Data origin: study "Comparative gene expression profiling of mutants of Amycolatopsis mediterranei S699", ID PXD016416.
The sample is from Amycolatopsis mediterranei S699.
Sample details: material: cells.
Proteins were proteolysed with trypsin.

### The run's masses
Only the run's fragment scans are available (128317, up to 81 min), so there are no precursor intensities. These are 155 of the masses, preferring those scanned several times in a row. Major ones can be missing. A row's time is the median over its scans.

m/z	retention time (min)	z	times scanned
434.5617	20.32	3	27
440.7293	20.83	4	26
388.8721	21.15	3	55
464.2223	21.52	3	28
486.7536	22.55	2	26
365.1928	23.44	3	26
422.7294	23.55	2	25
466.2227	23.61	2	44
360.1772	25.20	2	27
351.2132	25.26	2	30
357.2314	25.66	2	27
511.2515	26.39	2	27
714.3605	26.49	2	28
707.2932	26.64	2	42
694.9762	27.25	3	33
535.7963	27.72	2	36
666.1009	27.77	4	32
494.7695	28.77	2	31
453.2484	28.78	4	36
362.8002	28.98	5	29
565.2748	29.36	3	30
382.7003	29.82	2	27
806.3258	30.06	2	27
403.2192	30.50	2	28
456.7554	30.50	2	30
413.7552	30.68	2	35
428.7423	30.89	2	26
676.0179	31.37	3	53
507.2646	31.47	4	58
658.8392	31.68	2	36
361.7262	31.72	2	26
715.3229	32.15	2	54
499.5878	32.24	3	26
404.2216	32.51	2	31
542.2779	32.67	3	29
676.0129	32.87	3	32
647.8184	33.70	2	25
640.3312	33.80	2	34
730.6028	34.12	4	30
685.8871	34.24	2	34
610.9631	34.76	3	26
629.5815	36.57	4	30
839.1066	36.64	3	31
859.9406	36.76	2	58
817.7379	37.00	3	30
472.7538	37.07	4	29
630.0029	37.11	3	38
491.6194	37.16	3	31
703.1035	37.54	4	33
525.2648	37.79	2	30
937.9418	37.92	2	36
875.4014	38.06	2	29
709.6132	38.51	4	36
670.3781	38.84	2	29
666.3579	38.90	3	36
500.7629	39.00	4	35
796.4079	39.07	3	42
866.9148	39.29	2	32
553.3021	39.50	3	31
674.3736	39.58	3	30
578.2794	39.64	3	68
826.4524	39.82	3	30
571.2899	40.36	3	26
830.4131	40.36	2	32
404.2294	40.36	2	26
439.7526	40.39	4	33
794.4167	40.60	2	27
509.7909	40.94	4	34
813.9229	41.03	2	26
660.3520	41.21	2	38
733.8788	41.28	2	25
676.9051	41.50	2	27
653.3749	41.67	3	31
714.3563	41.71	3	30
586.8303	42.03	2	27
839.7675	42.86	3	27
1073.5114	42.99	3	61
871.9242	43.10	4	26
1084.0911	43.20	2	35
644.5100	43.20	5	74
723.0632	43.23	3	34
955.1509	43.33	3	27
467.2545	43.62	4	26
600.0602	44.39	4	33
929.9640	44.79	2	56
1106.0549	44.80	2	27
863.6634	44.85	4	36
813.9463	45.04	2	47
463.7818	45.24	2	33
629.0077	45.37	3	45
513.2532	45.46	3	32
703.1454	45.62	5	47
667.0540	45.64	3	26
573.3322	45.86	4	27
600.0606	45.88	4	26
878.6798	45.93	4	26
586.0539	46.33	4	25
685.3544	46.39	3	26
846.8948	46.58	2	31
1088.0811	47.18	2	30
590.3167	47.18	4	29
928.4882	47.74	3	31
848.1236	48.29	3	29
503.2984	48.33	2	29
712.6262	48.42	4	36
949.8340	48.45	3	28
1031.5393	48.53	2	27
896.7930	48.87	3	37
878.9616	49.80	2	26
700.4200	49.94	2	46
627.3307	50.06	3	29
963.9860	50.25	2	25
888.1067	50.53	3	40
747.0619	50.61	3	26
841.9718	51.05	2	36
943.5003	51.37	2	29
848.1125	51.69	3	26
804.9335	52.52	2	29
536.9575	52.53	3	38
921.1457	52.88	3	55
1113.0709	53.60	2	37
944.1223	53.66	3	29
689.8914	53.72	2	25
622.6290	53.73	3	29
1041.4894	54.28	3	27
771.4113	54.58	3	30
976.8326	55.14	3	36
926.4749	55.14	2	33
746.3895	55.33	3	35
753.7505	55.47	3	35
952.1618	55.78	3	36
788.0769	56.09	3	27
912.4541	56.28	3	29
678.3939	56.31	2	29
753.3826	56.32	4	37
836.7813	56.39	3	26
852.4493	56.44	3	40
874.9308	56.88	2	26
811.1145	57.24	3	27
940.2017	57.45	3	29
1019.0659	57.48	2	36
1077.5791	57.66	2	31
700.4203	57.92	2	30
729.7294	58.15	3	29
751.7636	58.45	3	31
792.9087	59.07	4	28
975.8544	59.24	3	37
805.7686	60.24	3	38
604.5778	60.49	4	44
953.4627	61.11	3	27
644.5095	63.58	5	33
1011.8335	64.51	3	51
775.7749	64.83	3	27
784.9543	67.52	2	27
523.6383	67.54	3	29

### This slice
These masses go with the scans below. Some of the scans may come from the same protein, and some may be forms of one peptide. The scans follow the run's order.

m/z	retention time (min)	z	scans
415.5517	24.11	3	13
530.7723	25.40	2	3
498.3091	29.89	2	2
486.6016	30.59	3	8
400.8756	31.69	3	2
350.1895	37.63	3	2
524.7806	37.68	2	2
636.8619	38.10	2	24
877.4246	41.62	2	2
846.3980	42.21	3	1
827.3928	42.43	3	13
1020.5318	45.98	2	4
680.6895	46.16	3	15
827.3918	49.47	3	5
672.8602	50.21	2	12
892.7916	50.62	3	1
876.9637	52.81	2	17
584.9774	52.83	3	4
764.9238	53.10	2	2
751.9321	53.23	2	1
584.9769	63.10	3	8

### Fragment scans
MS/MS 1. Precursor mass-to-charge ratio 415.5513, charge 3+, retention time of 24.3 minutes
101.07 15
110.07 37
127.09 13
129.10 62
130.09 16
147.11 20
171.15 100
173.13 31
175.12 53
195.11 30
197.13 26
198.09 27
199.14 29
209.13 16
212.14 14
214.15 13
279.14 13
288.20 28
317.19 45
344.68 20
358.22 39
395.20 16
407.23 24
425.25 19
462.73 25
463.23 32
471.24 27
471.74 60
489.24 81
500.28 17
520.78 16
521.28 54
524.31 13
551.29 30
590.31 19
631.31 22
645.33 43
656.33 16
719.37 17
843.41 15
Interpreted peaks: none made
Putative IDs: unknown

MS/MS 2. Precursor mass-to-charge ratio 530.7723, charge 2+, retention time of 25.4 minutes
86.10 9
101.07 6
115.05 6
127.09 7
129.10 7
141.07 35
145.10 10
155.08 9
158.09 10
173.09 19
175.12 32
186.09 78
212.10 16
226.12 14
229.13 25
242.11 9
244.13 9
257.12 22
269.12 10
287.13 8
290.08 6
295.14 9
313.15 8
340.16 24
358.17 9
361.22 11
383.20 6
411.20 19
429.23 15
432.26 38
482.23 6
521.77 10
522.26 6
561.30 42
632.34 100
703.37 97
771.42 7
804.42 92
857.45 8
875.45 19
Interpreted peaks:
175.12  y_1
361.22  y_3
432.26  y_4
561.30  y_5
632.34  y_6
703.37  y_7
804.42  y_8
875.45  y_9
115.05  b_2
186.09  b_3
257.12  b_4
358.17  b_5
857.45  y_9-H2O
429.23  y_9-H2O^2
340.16  b_5-H2O
411.20  b_6-H2O
482.23  b_7-H2O
158.09  a_3
229.13  a_4
521.77  parent-H2O^2
522.26  parent-NH3^2
145.10  int. AT-CO
155.08  int. AT-H2O
173.09  int. AT
226.12  int. AAT-H2O
244.13  int. AAT
Putative IDs:
1. GGAATAAEASVR (very high, 99%)
From: Fido domain-containing protein (RAM_45225, A0A9R0P781)

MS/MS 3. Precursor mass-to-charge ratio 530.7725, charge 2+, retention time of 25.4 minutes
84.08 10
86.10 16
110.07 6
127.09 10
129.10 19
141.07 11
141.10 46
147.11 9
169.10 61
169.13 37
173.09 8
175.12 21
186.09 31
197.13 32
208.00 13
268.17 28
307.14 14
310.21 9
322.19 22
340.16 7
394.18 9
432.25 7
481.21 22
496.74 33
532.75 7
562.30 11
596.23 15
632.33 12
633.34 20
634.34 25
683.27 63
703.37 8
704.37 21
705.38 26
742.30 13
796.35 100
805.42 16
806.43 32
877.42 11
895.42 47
Same precursor as scan 2 and at about the same time. Shared peaks include that scan's b_3, y_1, y_4, y_6 and y_7.
Interpreted peaks:
175.12  y_1
432.25  y_4
632.33  y_6
703.37  y_7
186.09  b_3
340.16  b_5-H2O
Putative IDs:
1. GGAATAAEASVR (high, 90%)
From: Fido domain-containing protein (RAM_45225, A0A9R0P781)

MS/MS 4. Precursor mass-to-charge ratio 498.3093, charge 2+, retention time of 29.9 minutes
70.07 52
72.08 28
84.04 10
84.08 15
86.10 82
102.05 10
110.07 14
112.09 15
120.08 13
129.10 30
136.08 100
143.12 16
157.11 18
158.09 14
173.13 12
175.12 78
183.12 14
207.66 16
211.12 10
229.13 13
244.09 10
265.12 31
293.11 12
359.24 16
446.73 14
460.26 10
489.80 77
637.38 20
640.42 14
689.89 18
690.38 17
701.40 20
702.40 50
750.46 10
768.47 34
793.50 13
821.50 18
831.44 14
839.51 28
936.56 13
Interpreted peaks:
175.12  y_1
359.24  y_3
768.47  y_7
839.51  y_8
637.38  b_6
750.46  b_7
821.50  b_8
157.11  y_1-H2O
158.09  y_1-NH3
229.13  y_2-NH3
211.12  b_2-NH3
793.50  a_8
489.80  parent-NH3^2
70.07  immonium P
84.04  immonium Q-NH3
86.10  immonium L/I
112.09  immonium R-NH3
Putative IDs:
1. RAPLQALAR (very high, 99%)
From: Fido domain-containing protein (RAM_45225, A0A9R0P781)

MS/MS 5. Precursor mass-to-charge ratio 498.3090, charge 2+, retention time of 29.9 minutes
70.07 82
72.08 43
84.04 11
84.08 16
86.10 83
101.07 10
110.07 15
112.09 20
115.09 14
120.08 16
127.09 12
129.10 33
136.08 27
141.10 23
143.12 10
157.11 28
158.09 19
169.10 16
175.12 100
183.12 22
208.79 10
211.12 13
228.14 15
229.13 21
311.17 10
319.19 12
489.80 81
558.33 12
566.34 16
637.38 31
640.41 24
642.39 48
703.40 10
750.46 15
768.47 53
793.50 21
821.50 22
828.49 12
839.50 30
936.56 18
Same precursor as scan 4 and at about the same time. Recurring here: that scan's b_6, b_7, b_8, y_1, y_7 and y_8.
Interpreted peaks:
175.12  y_1
558.33  y_5
768.47  y_7
839.50  y_8
228.14  b_2
566.34  b_5
637.38  b_6
319.19  b_6^2
750.46  b_7
821.50  b_8
157.11  y_1-H2O
158.09  y_1-NH3
229.13  y_2-NH3
211.12  b_2-NH3
793.50  a_8
489.80  parent-NH3^2
141.10  int. AP-CO
169.10  int. AP
70.07  immonium P
84.04  immonium Q-NH3
86.10  immonium L/I
101.07  immonium Q
112.09  immonium R-NH3
Putative IDs:
1. RAPLQALAR (very high, 99%)
From: Fido domain-containing protein (RAM_45225, A0A9R0P781)

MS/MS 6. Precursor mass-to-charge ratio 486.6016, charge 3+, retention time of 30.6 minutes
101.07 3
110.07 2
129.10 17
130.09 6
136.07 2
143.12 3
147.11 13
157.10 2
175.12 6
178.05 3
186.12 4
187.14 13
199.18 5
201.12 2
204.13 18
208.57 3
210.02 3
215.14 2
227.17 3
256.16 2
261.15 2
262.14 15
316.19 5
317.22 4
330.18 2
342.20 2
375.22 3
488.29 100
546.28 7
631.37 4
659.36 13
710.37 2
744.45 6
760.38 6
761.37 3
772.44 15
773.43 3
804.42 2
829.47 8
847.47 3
Interpreted peaks: none made
Putative IDs: not identified

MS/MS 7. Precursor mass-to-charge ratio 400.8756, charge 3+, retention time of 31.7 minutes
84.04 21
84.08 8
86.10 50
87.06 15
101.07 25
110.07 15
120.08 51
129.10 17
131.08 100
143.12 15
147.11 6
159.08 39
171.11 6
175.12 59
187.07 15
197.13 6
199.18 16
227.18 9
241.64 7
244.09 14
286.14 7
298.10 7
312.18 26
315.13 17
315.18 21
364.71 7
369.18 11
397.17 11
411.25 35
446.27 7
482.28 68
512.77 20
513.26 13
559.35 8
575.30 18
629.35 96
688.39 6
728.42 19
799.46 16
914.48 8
Interpreted peaks:
175.12  y_1
312.18  y_2
411.25  y_3
482.28  y_4
241.64  y_4^2
629.35  y_5
315.18  y_5^2
728.42  y_6
364.71  y_6^2
799.46  y_7
914.48  y_8
159.08  b_2
512.77  y_9-H2O^2
513.26  y_9-NH3^2
131.08  a_2
143.12  int. AV-CO
171.11  int. AV
187.07  int. DA
244.09  int. QD
286.14  int. DAV
315.13  int. AQD
84.04  immonium Q-NH3
101.07  immonium Q
110.07  immonium H
120.08  immonium F
Putative IDs:
1. SAQDAVFAVHR (very high, 99%)
From: Fido domain-containing protein (RAM_45225, A0A9R0P781)

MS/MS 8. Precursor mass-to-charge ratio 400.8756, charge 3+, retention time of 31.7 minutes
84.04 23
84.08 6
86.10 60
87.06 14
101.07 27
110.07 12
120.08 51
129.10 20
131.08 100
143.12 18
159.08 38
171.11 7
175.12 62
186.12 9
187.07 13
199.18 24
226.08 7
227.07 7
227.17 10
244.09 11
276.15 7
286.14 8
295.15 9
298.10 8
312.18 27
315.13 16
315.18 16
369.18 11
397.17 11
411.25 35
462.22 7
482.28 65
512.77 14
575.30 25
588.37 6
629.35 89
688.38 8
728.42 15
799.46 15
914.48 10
The same precursor as scan 7 and at about the same time. The peaks in common include scan 7's y_2, y_3, y_4, y_5, y_5^2, y_6, y_7 and y_8.
Interpreted peaks:
175.12  y_1
312.18  y_2
411.25  y_3
482.28  y_4
629.35  y_5
315.18  y_5^2
728.42  y_6
799.46  y_7
914.48  y_8
159.08  b_2
295.15  y_2-NH3
512.77  y_9-H2O^2
131.08  a_2
143.12  int. AV-CO
171.11  int. AV
187.07  int. DA
244.09  int. QD
286.14  int. DAV
315.13  int. AQD
84.04  immonium Q-NH3
101.07  immonium Q
110.07  immonium H
120.08  immonium F
Putative IDs:
1. SAQDAVFAVHR (very high, 99%)
From: Fido domain-containing protein (RAM_45225, A0A9R0P781)

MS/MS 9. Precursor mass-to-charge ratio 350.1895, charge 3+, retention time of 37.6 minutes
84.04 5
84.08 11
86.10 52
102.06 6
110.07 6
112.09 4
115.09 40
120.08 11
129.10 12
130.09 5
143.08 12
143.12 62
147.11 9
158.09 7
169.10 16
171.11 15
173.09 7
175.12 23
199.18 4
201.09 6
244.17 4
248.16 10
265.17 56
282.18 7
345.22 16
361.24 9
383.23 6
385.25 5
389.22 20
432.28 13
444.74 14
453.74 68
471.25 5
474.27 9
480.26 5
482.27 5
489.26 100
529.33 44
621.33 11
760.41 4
Interpreted peaks:
175.12  y_1
345.22  y_3
474.27  y_4
621.33  y_5
389.22  y_6^2
453.74  y_7^2
489.26  y_8^2
143.08  b_2
158.09  y_1-NH3
760.41  y_6-NH3
444.74  y_7-H2O^2
480.26  y_8-H2O^2
115.09  a_2
143.12  int. GL-CO
171.11  int. GL
173.09  int. AE-CO
201.09  int. AE
84.04  immonium E-H2O
86.10  immonium L/I
102.06  immonium E
112.09  immonium R-NH3
120.08  immonium F
Putative IDs:
1. AAERFEGLR (very high, 99%)
From: 27-O-demethylrifamycin SV methyltransferase (RAM_03320, G0FUS0)

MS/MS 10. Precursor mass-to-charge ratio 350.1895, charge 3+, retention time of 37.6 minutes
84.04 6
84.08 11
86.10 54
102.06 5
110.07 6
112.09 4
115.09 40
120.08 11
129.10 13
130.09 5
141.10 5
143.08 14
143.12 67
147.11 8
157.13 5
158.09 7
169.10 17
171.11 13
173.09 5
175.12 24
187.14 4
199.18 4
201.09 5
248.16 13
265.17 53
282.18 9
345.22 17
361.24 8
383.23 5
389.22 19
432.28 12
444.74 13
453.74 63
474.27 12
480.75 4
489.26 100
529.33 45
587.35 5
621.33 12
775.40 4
Same precursor as scan 9 and at about the same time. Recurring here: scan 9's b_2, y_1, y_3, y_4, y_5, y_6^2, y_7^2 and y_8^2.
Interpreted peaks:
175.12  y_1
345.22  y_3
474.27  y_4
621.33  y_5
389.22  y_6^2
453.74  y_7^2
489.26  y_8^2
143.08  b_2
158.09  y_1-NH3
444.74  y_7-H2O^2
480.75  y_8-NH3^2
115.09  a_2
143.12  int. GL-CO
171.11  int. GL
173.09  int. AE-CO
201.09  int. AE
84.04  immonium E-H2O
86.10  immonium L/I
102.06  immonium E
112.09  immonium R-NH3
120.08  immonium F
Putative IDs:
1. AAERFEGLR (very high, 99%)
From: 27-O-demethylrifamycin SV methyltransferase (RAM_03320, G0FUS0)

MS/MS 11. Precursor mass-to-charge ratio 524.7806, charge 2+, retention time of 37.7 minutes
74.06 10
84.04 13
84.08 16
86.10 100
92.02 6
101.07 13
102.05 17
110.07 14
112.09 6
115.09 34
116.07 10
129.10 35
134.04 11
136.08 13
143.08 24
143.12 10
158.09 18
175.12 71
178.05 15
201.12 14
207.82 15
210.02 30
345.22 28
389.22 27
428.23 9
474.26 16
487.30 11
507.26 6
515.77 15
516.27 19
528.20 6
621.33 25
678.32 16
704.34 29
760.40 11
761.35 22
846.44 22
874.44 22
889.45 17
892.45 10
The same neutral mass as scan 9, at another charge and at about the same time. The peaks in common include that scan's b_2, y_1, y_3, y_4, y_5 and y_6^2.
Interpreted peaks:
175.12  y_1
345.22  y_3
474.26  y_4
621.33  y_5
389.22  y_6^2
143.08  b_2
428.23  b_4
704.34  b_6
761.35  b_7
874.44  b_8
158.09  y_1-NH3
760.40  y_6-NH3
889.45  y_7-NH3
115.09  a_2
846.44  a_8
515.77  parent-H2O^2
516.27  parent-NH3^2
84.04  immonium E-H2O
86.10  immonium L/I
102.05  immonium E
112.09  immonium R-NH3
Putative IDs:
1. AAERFEGLR (very high, 99%)
From: 27-O-demethylrifamycin SV methyltransferase (RAM_03320, G0FUS0)

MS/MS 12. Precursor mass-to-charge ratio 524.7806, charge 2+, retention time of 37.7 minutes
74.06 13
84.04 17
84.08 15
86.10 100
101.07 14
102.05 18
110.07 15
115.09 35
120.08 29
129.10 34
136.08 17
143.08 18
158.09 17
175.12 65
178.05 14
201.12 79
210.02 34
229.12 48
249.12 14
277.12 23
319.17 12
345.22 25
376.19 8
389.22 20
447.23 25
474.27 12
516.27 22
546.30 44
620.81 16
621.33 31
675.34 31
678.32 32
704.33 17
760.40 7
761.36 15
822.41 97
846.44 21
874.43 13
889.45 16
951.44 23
The same precursor as scan 11 and at about the same time. Recurring here: that scan's b_6, b_7, b_8, y_1, y_3, y_4, y_5 and y_6^2.
Interpreted peaks:
175.12  y_1
345.22  y_3
474.27  y_4
621.33  y_5
389.22  y_6^2
143.08  b_2
704.33  b_6
761.36  b_7
874.43  b_8
158.09  y_1-NH3
760.40  y_6-NH3
889.45  y_7-NH3
115.09  a_2
516.27  parent-NH3^2
84.04  immonium E-H2O
86.10  immonium L/I
102.05  immonium E
120.08  immonium F
Putative IDs:
1. AAERFEGLR (very high, 99%)
From: 27-O-demethylrifamycin SV methyltransferase (RAM_03320, G0FUS0)
Looks chimeric with: VEFEVQSGR [z=2] - b_2 229.12, y_3 319.17, b_3 376.19, y_4 447.23, y_5 546.30, y_6 675.34, y_7 822.41

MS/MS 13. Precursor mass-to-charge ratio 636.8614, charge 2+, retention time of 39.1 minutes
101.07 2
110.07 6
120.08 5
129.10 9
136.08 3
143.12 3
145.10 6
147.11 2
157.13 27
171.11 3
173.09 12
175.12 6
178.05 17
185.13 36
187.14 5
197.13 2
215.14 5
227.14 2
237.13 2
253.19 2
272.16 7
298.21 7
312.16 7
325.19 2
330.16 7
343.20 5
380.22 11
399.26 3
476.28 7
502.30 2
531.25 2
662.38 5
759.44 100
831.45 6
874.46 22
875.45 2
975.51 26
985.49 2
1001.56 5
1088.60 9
Interpreted peaks:
175.12  y_1
476.28  y_4
662.38  y_6
759.44  y_7
380.22  y_7^2
874.46  y_8
975.51  y_9
1088.60  y_10
185.13  b_2
298.21  b_3
399.26  b_4
157.13  a_2
187.14  int. LT-CO
197.13  int. LT-H2O
215.14  int. LT
312.16  int. LTD-H2O
330.16  int. LTD
Putative IDs:
1. ALLTDPSVTTVR (very high, 99%)
From: Arsenite-transporting ATPase (RAM_12455, A0A9R0NUS4)

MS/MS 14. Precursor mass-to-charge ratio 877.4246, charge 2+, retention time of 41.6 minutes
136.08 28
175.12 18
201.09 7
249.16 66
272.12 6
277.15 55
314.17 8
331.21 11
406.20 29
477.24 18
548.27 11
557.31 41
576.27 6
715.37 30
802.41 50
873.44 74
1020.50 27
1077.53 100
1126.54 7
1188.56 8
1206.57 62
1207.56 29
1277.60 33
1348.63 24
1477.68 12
Interpreted peaks:
175.12  y_1
331.21  y_3
557.31  y_5
715.37  y_7
802.41  y_8
873.44  y_9
1020.50  y_10
1077.53  y_11
1206.57  y_12
1277.60  y_13
1348.63  y_14
1477.68  y_15
277.15  b_2
406.20  b_3
477.24  b_4
548.27  b_5
1188.56  y_12-H2O
249.16  a_2
201.09  int. EA
272.12  int. EAA
314.17  int. LEA
136.08  immonium Y
Putative IDs:
1. YLEAAEGFASGTPEGVR (very high, 99%)
From: Fido domain-containing protein (RAM_45225, A0A9R0P781)

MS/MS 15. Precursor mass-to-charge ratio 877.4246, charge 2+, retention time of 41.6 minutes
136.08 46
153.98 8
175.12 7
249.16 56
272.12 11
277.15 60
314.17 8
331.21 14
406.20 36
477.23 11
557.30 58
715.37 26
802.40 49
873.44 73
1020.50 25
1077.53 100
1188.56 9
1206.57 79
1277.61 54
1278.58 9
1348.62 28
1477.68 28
The same precursor as scan 14 and at about the same time. Shared peaks include that scan's y_8, y_9, y_10, y_11, y_12, y_13, y_14 and y_15.
Interpreted peaks:
175.12  y_1
331.21  y_3
557.30  y_5
715.37  y_7
802.40  y_8
873.44  y_9
1020.50  y_10
1077.53  y_11
1206.57  y_12
1277.61  y_13
1348.62  y_14
1477.68  y_15
277.15  b_2
406.20  b_3
477.23  b_4
1188.56  y_12-H2O
249.16  a_2
272.12  int. EAA
314.17  int. LEA
136.08  immonium Y
Putative IDs:
1. YLEAAEGFASGTPEGVR (very high, 99%)
From: Fido domain-containing protein (RAM_45225, A0A9R0P781)

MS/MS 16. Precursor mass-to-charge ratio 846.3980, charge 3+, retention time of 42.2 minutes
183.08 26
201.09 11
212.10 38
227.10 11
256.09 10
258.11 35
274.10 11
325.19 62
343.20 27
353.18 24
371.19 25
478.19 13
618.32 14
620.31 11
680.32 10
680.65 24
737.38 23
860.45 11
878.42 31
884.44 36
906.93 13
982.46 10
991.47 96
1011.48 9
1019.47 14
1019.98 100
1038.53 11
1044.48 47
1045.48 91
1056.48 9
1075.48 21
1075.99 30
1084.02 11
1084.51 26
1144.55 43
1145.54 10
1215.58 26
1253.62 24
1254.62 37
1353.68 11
Interpreted peaks:
618.32  y_5
1038.53  y_8
1253.62  y_10
1019.47  y_17^2
1084.02  y_18^2
201.09  b_2
258.11  b_3
371.19  b_4
1145.54  b_20^2
1075.48  y_18-NH3^2
183.08  b_2-H2O
353.18  b_4-H2O
343.20  a_4
1075.99  y_18-NH3^2 isotope
1084.51  y_18^2 isotope
1254.62  y_10 isotope
Putative IDs:
1. EAGLEPESAED[Carbamidomethyl]VSQYTRPSWTK (very low, 15%)
2. EAGLEPE[Carbamidomethyl]SAEDVSQYTRPSWTK (very low, 10%)
3. EAGLEPESAE[Carbamidomethyl]DVSQYTRPSWTK (very low, 10%)
The peaks do not settle the modification site.
From: 27-O-demethylrifamycin SV methyltransferase (RAM_03320, G0FUS0), if the peptide is right

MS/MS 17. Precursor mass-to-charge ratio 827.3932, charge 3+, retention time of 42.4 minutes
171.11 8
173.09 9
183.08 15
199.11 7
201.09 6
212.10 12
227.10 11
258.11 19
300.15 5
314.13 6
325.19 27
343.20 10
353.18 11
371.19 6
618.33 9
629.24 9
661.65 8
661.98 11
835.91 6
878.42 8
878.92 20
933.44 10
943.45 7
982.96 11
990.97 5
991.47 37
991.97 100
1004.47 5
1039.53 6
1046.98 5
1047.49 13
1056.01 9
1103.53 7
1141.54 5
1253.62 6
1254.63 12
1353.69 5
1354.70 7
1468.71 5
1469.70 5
Interpreted peaks:
618.33  y_5
1253.62  y_10
990.97  y_17^2
201.09  b_2
258.11  b_3
371.19  b_4
933.44  y_16-H2O^2
1046.98  y_18-NH3^2
183.08  b_2-H2O
353.18  b_4-H2O
173.09  a_2
343.20  a_4
300.15  int. GLE
314.13  int. PES
629.24  int. PESAED
Putative IDs:
1. EAGLEPESAEDVSQYTRPSWTK (high, 90%)
From: 27-O-demethylrifamycin SV methyltransferase (RAM_03320, G0FUS0)

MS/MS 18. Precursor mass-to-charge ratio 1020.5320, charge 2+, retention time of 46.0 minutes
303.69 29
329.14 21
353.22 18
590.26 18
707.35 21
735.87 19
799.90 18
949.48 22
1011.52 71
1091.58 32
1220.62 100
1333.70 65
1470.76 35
Interpreted peaks:
1091.58  y_10
1220.62  y_11
1333.70  y_12
1470.76  y_13
735.87  y_13^2
799.90  y_14^2
329.14  b_3
707.35  b_6
949.48  b_8
1011.52  parent-H2O^2
Putative IDs:
1. EQALQHIEAAQFEVTLGR (high, 90%)
From: 27-O-demethylrifamycin SV methyltransferase (RAM_03320, G0FUS0)

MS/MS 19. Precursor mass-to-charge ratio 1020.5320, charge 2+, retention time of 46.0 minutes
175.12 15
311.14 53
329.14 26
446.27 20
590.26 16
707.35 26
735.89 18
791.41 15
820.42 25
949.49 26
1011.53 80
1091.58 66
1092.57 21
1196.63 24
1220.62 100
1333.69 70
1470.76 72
Same precursor as scan 18 and at about the same time. Recurring here: scan 18's b_3, b_6, b_8, y_10, y_11, y_12, y_13 and y_13^2.
Interpreted peaks:
175.12  y_1
446.27  y_4
1091.58  y_10
1220.62  y_11
1333.69  y_12
1470.76  y_13
735.89  y_13^2
329.14  b_3
707.35  b_6
820.42  b_7
949.49  b_8
791.41  y_14-NH3^2
311.14  b_3-H2O
1011.53  parent-H2O^2
Putative IDs:
1. EQALQHIEAAQFEVTLGR (high, 90%)
From: 27-O-demethylrifamycin SV methyltransferase (RAM_03320, G0FUS0)

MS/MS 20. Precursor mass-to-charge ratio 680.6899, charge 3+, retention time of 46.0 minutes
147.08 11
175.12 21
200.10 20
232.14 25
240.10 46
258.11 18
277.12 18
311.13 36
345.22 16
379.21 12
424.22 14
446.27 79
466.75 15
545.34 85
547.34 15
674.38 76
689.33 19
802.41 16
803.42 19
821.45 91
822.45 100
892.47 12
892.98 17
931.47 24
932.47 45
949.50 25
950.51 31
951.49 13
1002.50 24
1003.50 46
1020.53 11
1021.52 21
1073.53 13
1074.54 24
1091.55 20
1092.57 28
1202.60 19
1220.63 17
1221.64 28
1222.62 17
The same neutral mass as scan 19, at another charge and at about the same time. Recurring here: scan 19's y_1, y_4 and y_11.
Interpreted peaks:
175.12  y_1
232.14  y_2
345.22  y_3
446.27  y_4
545.34  y_5
674.38  y_6
821.45  y_7
949.50  y_8
1220.63  y_11
258.11  b_2
1091.55  b_10
932.47  y_8-NH3
466.75  y_8-NH3^2
240.10  b_2-H2O
311.13  b_3-H2O
424.22  b_4-H2O
689.33  b_6-H2O
802.41  b_7-H2O
931.47  b_8-H2O
1002.50  b_9-H2O
1073.53  b_10-H2O
1020.53  parent^2
200.10  int. QA
277.12  int. FE
379.21  int. LQH
Putative IDs:
1. EQALQHIEAAQFEVTLGR (very high, 99%)
From: 27-O-demethylrifamycin SV methyltransferase (RAM_03320, G0FUS0)

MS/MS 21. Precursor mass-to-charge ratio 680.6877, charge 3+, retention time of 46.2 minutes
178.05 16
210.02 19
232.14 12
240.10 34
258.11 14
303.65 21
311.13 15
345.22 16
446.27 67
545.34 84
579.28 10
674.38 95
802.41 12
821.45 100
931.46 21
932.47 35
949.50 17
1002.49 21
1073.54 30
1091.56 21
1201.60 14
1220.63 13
Same precursor as scan 20 and at about the same time. Recurring here: that scan's y_2, y_3, y_4, y_5, y_6, y_7, y_8 and y_11.
Interpreted peaks:
232.14  y_2
345.22  y_3
446.27  y_4
545.34  y_5
674.38  y_6
821.45  y_7
949.50  y_8
1220.63  y_11
258.11  b_2
1091.56  b_10
932.47  y_8-NH3
240.10  b_2-H2O
311.13  b_3-H2O
802.41  b_7-H2O
931.46  b_8-H2O
1002.49  b_9-H2O
1073.54  b_10-H2O
1201.60  b_11-H2O
Putative IDs:
1. EQALQHIEAAQFEVTLGR (very high, 99%)
From: 27-O-demethylrifamycin SV methyltransferase (RAM_03320, G0FUS0)

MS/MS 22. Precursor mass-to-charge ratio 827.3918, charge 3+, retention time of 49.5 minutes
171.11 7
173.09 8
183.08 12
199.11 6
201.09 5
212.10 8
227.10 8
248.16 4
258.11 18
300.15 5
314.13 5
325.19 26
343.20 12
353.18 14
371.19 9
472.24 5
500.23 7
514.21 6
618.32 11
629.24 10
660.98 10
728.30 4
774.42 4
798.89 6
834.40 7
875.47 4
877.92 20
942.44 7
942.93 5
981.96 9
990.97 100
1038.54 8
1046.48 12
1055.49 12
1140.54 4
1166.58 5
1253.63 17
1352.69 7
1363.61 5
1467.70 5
The same precursor as scan 17, but 7 min later. Recurring here: scan 17's b_2, b_3, b_4, y_5, y_10 and y_17^2.
Interpreted peaks:
248.16  y_2
618.32  y_5
774.42  y_6
875.47  y_7
1038.54  y_8
1166.58  y_9
1253.63  y_10
1352.69  y_11
798.89  y_13^2
834.40  y_14^2
877.92  y_15^2
942.44  y_16^2
990.97  y_17^2
1055.49  y_18^2
1140.54  y_20^2
201.09  b_2
258.11  b_3
371.19  b_4
500.23  b_5
981.96  y_17-H2O^2
1046.48  y_18-H2O^2
183.08  b_2-H2O
353.18  b_4-H2O
173.09  a_2
343.20  a_4
472.24  a_5
171.11  int. GL
199.11  int. EP-CO
227.10  int. EP
300.15  int. GLE
314.13  int. PES
514.21  int. PESAE
629.24  int. PESAED
Putative IDs:
1. EAGLEPESAEDVSQYTRPSWTK (very high, 99%)
From: 27-O-demethylrifamycin SV methyltransferase (RAM_03320, G0FUS0)

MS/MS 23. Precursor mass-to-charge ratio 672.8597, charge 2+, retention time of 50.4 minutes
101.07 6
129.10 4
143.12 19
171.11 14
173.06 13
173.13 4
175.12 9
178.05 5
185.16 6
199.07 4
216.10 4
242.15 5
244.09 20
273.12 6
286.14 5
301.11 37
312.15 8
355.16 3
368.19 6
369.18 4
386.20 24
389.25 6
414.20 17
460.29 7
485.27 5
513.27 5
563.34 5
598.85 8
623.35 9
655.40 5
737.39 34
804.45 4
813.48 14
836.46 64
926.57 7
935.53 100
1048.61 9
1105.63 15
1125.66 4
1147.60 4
Interpreted peaks: none made
Putative IDs: unassigned

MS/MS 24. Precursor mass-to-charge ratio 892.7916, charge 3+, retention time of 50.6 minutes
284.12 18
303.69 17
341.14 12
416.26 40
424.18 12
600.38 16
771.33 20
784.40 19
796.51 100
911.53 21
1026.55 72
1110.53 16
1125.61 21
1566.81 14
Interpreted peaks:
416.26  y_4
600.38  y_6
796.51  y_8
911.53  y_9
1026.55  y_10
1125.61  y_11
1566.81  y_16
1110.53  b_12
284.12  int. PAD
341.14  int. NPE
Putative IDs:
1. ASAGIEGANPELPADGTVDDPVLAGALR (high, 90%)
From: Fido domain-containing protein (RAM_45225, A0A9R0P781)

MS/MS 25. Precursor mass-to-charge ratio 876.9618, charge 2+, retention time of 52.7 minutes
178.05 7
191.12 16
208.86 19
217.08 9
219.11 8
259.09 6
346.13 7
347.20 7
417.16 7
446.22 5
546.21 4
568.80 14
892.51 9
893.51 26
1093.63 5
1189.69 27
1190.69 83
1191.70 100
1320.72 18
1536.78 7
Interpreted peaks:
347.20  y_3
892.51  y_8
1189.69  y_11
219.11  b_2
546.21  b_5-H2O
191.12  a_2
Putative IDs:
1. AFSEEPSLGYVLLTAR (high, 90%)
From: 27-O-demethylrifamycin SV methyltransferase (RAM_03320, G0FUS0)

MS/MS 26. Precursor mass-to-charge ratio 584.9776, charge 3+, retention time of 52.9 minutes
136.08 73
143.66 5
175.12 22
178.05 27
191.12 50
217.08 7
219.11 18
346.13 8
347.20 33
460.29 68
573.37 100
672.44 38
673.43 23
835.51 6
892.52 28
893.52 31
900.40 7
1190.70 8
Same neutral mass as scan 25, in a different charge state and at about the same time. The peaks in common include scan 25's b_2, y_3 and y_8.
Interpreted peaks:
175.12  y_1
347.20  y_3
460.29  y_4
573.37  y_5
672.44  y_6
835.51  y_7
892.52  y_8
219.11  b_2
900.40  b_9-H2O
191.12  a_2
217.08  int. SE
346.13  int. SEE
136.08  immonium Y
893.52  y_8 isotope
Putative IDs:
1. AFSEEPSLGYVLLTAR (very high, 99%)
From: 27-O-demethylrifamycin SV methyltransferase (RAM_03320, G0FUS0)

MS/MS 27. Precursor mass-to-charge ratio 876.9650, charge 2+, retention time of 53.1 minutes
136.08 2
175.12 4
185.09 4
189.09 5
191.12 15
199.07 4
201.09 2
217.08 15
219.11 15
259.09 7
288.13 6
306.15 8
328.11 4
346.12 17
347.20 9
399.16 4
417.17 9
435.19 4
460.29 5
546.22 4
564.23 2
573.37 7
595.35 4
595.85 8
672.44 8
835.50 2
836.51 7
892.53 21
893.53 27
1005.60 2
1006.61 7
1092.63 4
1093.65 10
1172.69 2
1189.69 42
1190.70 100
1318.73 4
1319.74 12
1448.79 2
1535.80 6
The same neutral mass as scan 26, at another charge and at about the same time. Recurring here: that scan's b_2, y_1, y_3, y_4, y_5, y_6, y_7 and y_8.
Interpreted peaks:
175.12  y_1
347.20  y_3
460.29  y_4
573.37  y_5
672.44  y_6
835.50  y_7
892.53  y_8
1005.60  y_9
1092.63  y_10
1189.69  y_11
595.35  y_11^2
1318.73  y_12
219.11  b_2
306.15  b_3
435.19  b_4
564.23  b_5
288.13  b_3-H2O
417.17  b_4-H2O
546.22  b_5-H2O
191.12  a_2
185.09  int. PS
189.09  int. SE-CO
199.07  int. SE-H2O
217.08  int. SE
259.09  int. EE
328.11  int. SEE-H2O
346.12  int. SEE
136.08  immonium Y
Putative IDs:
1. AFSEEPSLGYVLLTAR (very high, 99%)
From: 27-O-demethylrifamycin SV methyltransferase (RAM_03320, G0FUS0)

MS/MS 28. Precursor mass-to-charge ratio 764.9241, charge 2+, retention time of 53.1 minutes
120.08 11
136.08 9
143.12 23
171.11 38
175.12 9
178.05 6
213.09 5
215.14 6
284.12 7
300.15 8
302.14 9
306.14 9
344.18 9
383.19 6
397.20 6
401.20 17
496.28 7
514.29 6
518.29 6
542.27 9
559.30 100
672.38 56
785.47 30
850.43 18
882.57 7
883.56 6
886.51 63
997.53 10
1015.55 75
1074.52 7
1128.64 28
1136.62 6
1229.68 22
Interpreted peaks:
175.12  y_1
559.30  y_4
672.38  y_5
785.47  y_6
886.51  y_7
1015.55  y_8
1128.64  y_9
1229.68  y_10
171.11  b_2
300.15  b_3
401.20  b_4
514.29  b_5
542.27  y_4-NH3
997.53  y_8-H2O
383.19  b_4-H2O
496.28  b_5-H2O
143.12  a_2
215.14  int. TL
284.12  int. AET-H2O
302.14  int. AET
344.18  int. ETL
Putative IDs:
1. VAETLETLLPTWR (very high, 99%)
From: Fido domain-containing protein (RAM_45225, A0A9R0P781)

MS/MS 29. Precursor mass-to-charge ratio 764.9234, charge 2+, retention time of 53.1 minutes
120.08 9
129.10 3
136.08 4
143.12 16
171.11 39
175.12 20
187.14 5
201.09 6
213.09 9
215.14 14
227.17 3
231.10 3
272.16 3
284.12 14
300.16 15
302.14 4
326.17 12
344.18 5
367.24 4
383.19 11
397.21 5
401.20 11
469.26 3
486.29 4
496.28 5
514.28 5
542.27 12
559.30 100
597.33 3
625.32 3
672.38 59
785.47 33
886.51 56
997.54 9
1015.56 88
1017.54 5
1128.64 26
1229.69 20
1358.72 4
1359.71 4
The same precursor as scan 28 and at about the same time. Shared peaks include that scan's y_1, y_4, y_5, y_6, y_7, y_8, y_9 and y_10.
Interpreted peaks:
175.12  y_1
559.30  y_4
672.38  y_5
785.47  y_6
886.51  y_7
1015.56  y_8
1128.64  y_9
1229.69  y_10
1358.72  y_11
171.11  b_2
300.16  b_3
401.20  b_4
514.28  b_5
542.27  y_4-NH3
997.54  y_8-H2O
383.19  b_4-H2O
496.28  b_5-H2O
625.32  b_6-H2O
143.12  a_2
272.16  a_3
486.29  a_5
187.14  int. TL-CO
201.09  int. AE
213.09  int. ET-H2O
215.14  int. TL
227.17  int. LL
231.10  int. ET
284.12  int. AET-H2O
302.14  int. AET
326.17  int. ETL-H2O
344.18  int. ETL
Putative IDs:
1. VAETLETLLPTWR (very high, 99%)
From: Fido domain-containing protein (RAM_45225, A0A9R0P781)

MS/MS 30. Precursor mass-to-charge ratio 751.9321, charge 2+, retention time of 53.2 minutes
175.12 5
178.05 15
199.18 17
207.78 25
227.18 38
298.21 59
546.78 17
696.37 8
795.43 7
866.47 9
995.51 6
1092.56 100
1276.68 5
Interpreted peaks:
175.12  y_1
696.37  y_6
795.43  y_7
866.47  y_8
995.51  y_9
1092.56  y_10
546.78  y_10^2
1276.68  y_12
227.18  b_2
298.21  b_3
199.18  a_2
Putative IDs:
1. LLALPEAVSGYLTR (very high, 99%)
From: Arsenite-transporting ATPase (RAM_12455, A0A9R0NUS4)

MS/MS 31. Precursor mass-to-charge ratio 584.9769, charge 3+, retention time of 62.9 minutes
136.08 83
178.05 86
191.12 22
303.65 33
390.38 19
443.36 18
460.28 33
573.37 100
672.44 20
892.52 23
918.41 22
Same precursor as scan 26, but 10 min later. Shared peaks include scan 26's y_4, y_5, y_6 and y_8.
Interpreted peaks:
460.28  y_4
573.37  y_5
672.44  y_6
892.52  y_8
918.41  b_9
191.12  a_2
136.08  immonium Y
Putative IDs:
1. AFSEEPSLGYVLLTAR (high, 90%)
From: 27-O-demethylrifamycin SV methyltransferase (RAM_03320, G0FUS0)

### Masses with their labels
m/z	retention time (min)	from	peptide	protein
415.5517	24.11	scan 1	unknown	-
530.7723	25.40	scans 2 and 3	GGAATAAEASVR	Fido domain-containing protein (A0A9R0P781)
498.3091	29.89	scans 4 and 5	RAPLQALAR	Fido domain-containing protein (A0A9R0P781)
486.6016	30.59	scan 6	unknown	-
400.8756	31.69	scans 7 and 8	SAQDAVFAVHR	Fido domain-containing protein (A0A9R0P781)
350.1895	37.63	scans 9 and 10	AAERFEGLR	RAM_03320
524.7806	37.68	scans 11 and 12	AAERFEGLR	RAM_03320
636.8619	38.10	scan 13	ALLTDPSVTTVR	Arsenite-transporting ATPase (A0A9R0NUS4)
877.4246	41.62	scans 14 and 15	YLEAAEGFASGTPEGVR	Fido domain-containing protein (A0A9R0P781)
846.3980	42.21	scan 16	EAGLEPESAED[Carbamidomethyl]VSQYTRPSWTK (only a guess)	RAM_03320, if the peptide is right
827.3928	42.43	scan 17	EAGLEPESAEDVSQYTRPSWTK	RAM_03320
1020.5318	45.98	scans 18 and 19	EQALQHIEAAQFEVTLGR	RAM_03320
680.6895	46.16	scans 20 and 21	EQALQHIEAAQFEVTLGR	RAM_03320
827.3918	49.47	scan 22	EAGLEPESAEDVSQYTRPSWTK	RAM_03320
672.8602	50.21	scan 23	unknown	-
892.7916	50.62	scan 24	ASAGIEGANPELPADGTVDDPVLAGALR	Fido domain-containing protein (A0A9R0P781)
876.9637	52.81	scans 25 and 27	AFSEEPSLGYVLLTAR	RAM_03320
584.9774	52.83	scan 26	AFSEEPSLGYVLLTAR	RAM_03320
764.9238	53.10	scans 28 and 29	VAETLETLLPTWR	Fido domain-containing protein (A0A9R0P781)
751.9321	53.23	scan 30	LLALPEAVSGYLTR	Arsenite-transporting ATPase (A0A9R0NUS4)
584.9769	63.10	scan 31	AFSEEPSLGYVLLTAR	RAM_03320

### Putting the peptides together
- Scans 2, 3, 4, 5, 7, 8, 14, 15, 24, 28 and 29: 6 peptides of Fido domain-containing protein (RAM_45225, A0A9R0P781). These scans cover residues 20-30, 37-48, 52-101 and 199-215 of its 240 residues.
- Scans 9, 10, 11, 12, 17, 18, 19, 20, 21, 22, 25, 26, 27 and 31: 4 peptides of 27-O-demethylrifamycin SV methyltransferase (RAM_03320, G0FUS0). These scans cover residues 203-251 and 254-269 of its 272 residues. Scan 16 may belong here too.
- Scans 13 and 30: 2 peptides of Arsenite-transporting ATPase (RAM_12455, A0A9R0NUS4). These scans cover residues 141-154 and 178-189 of its 377 residues.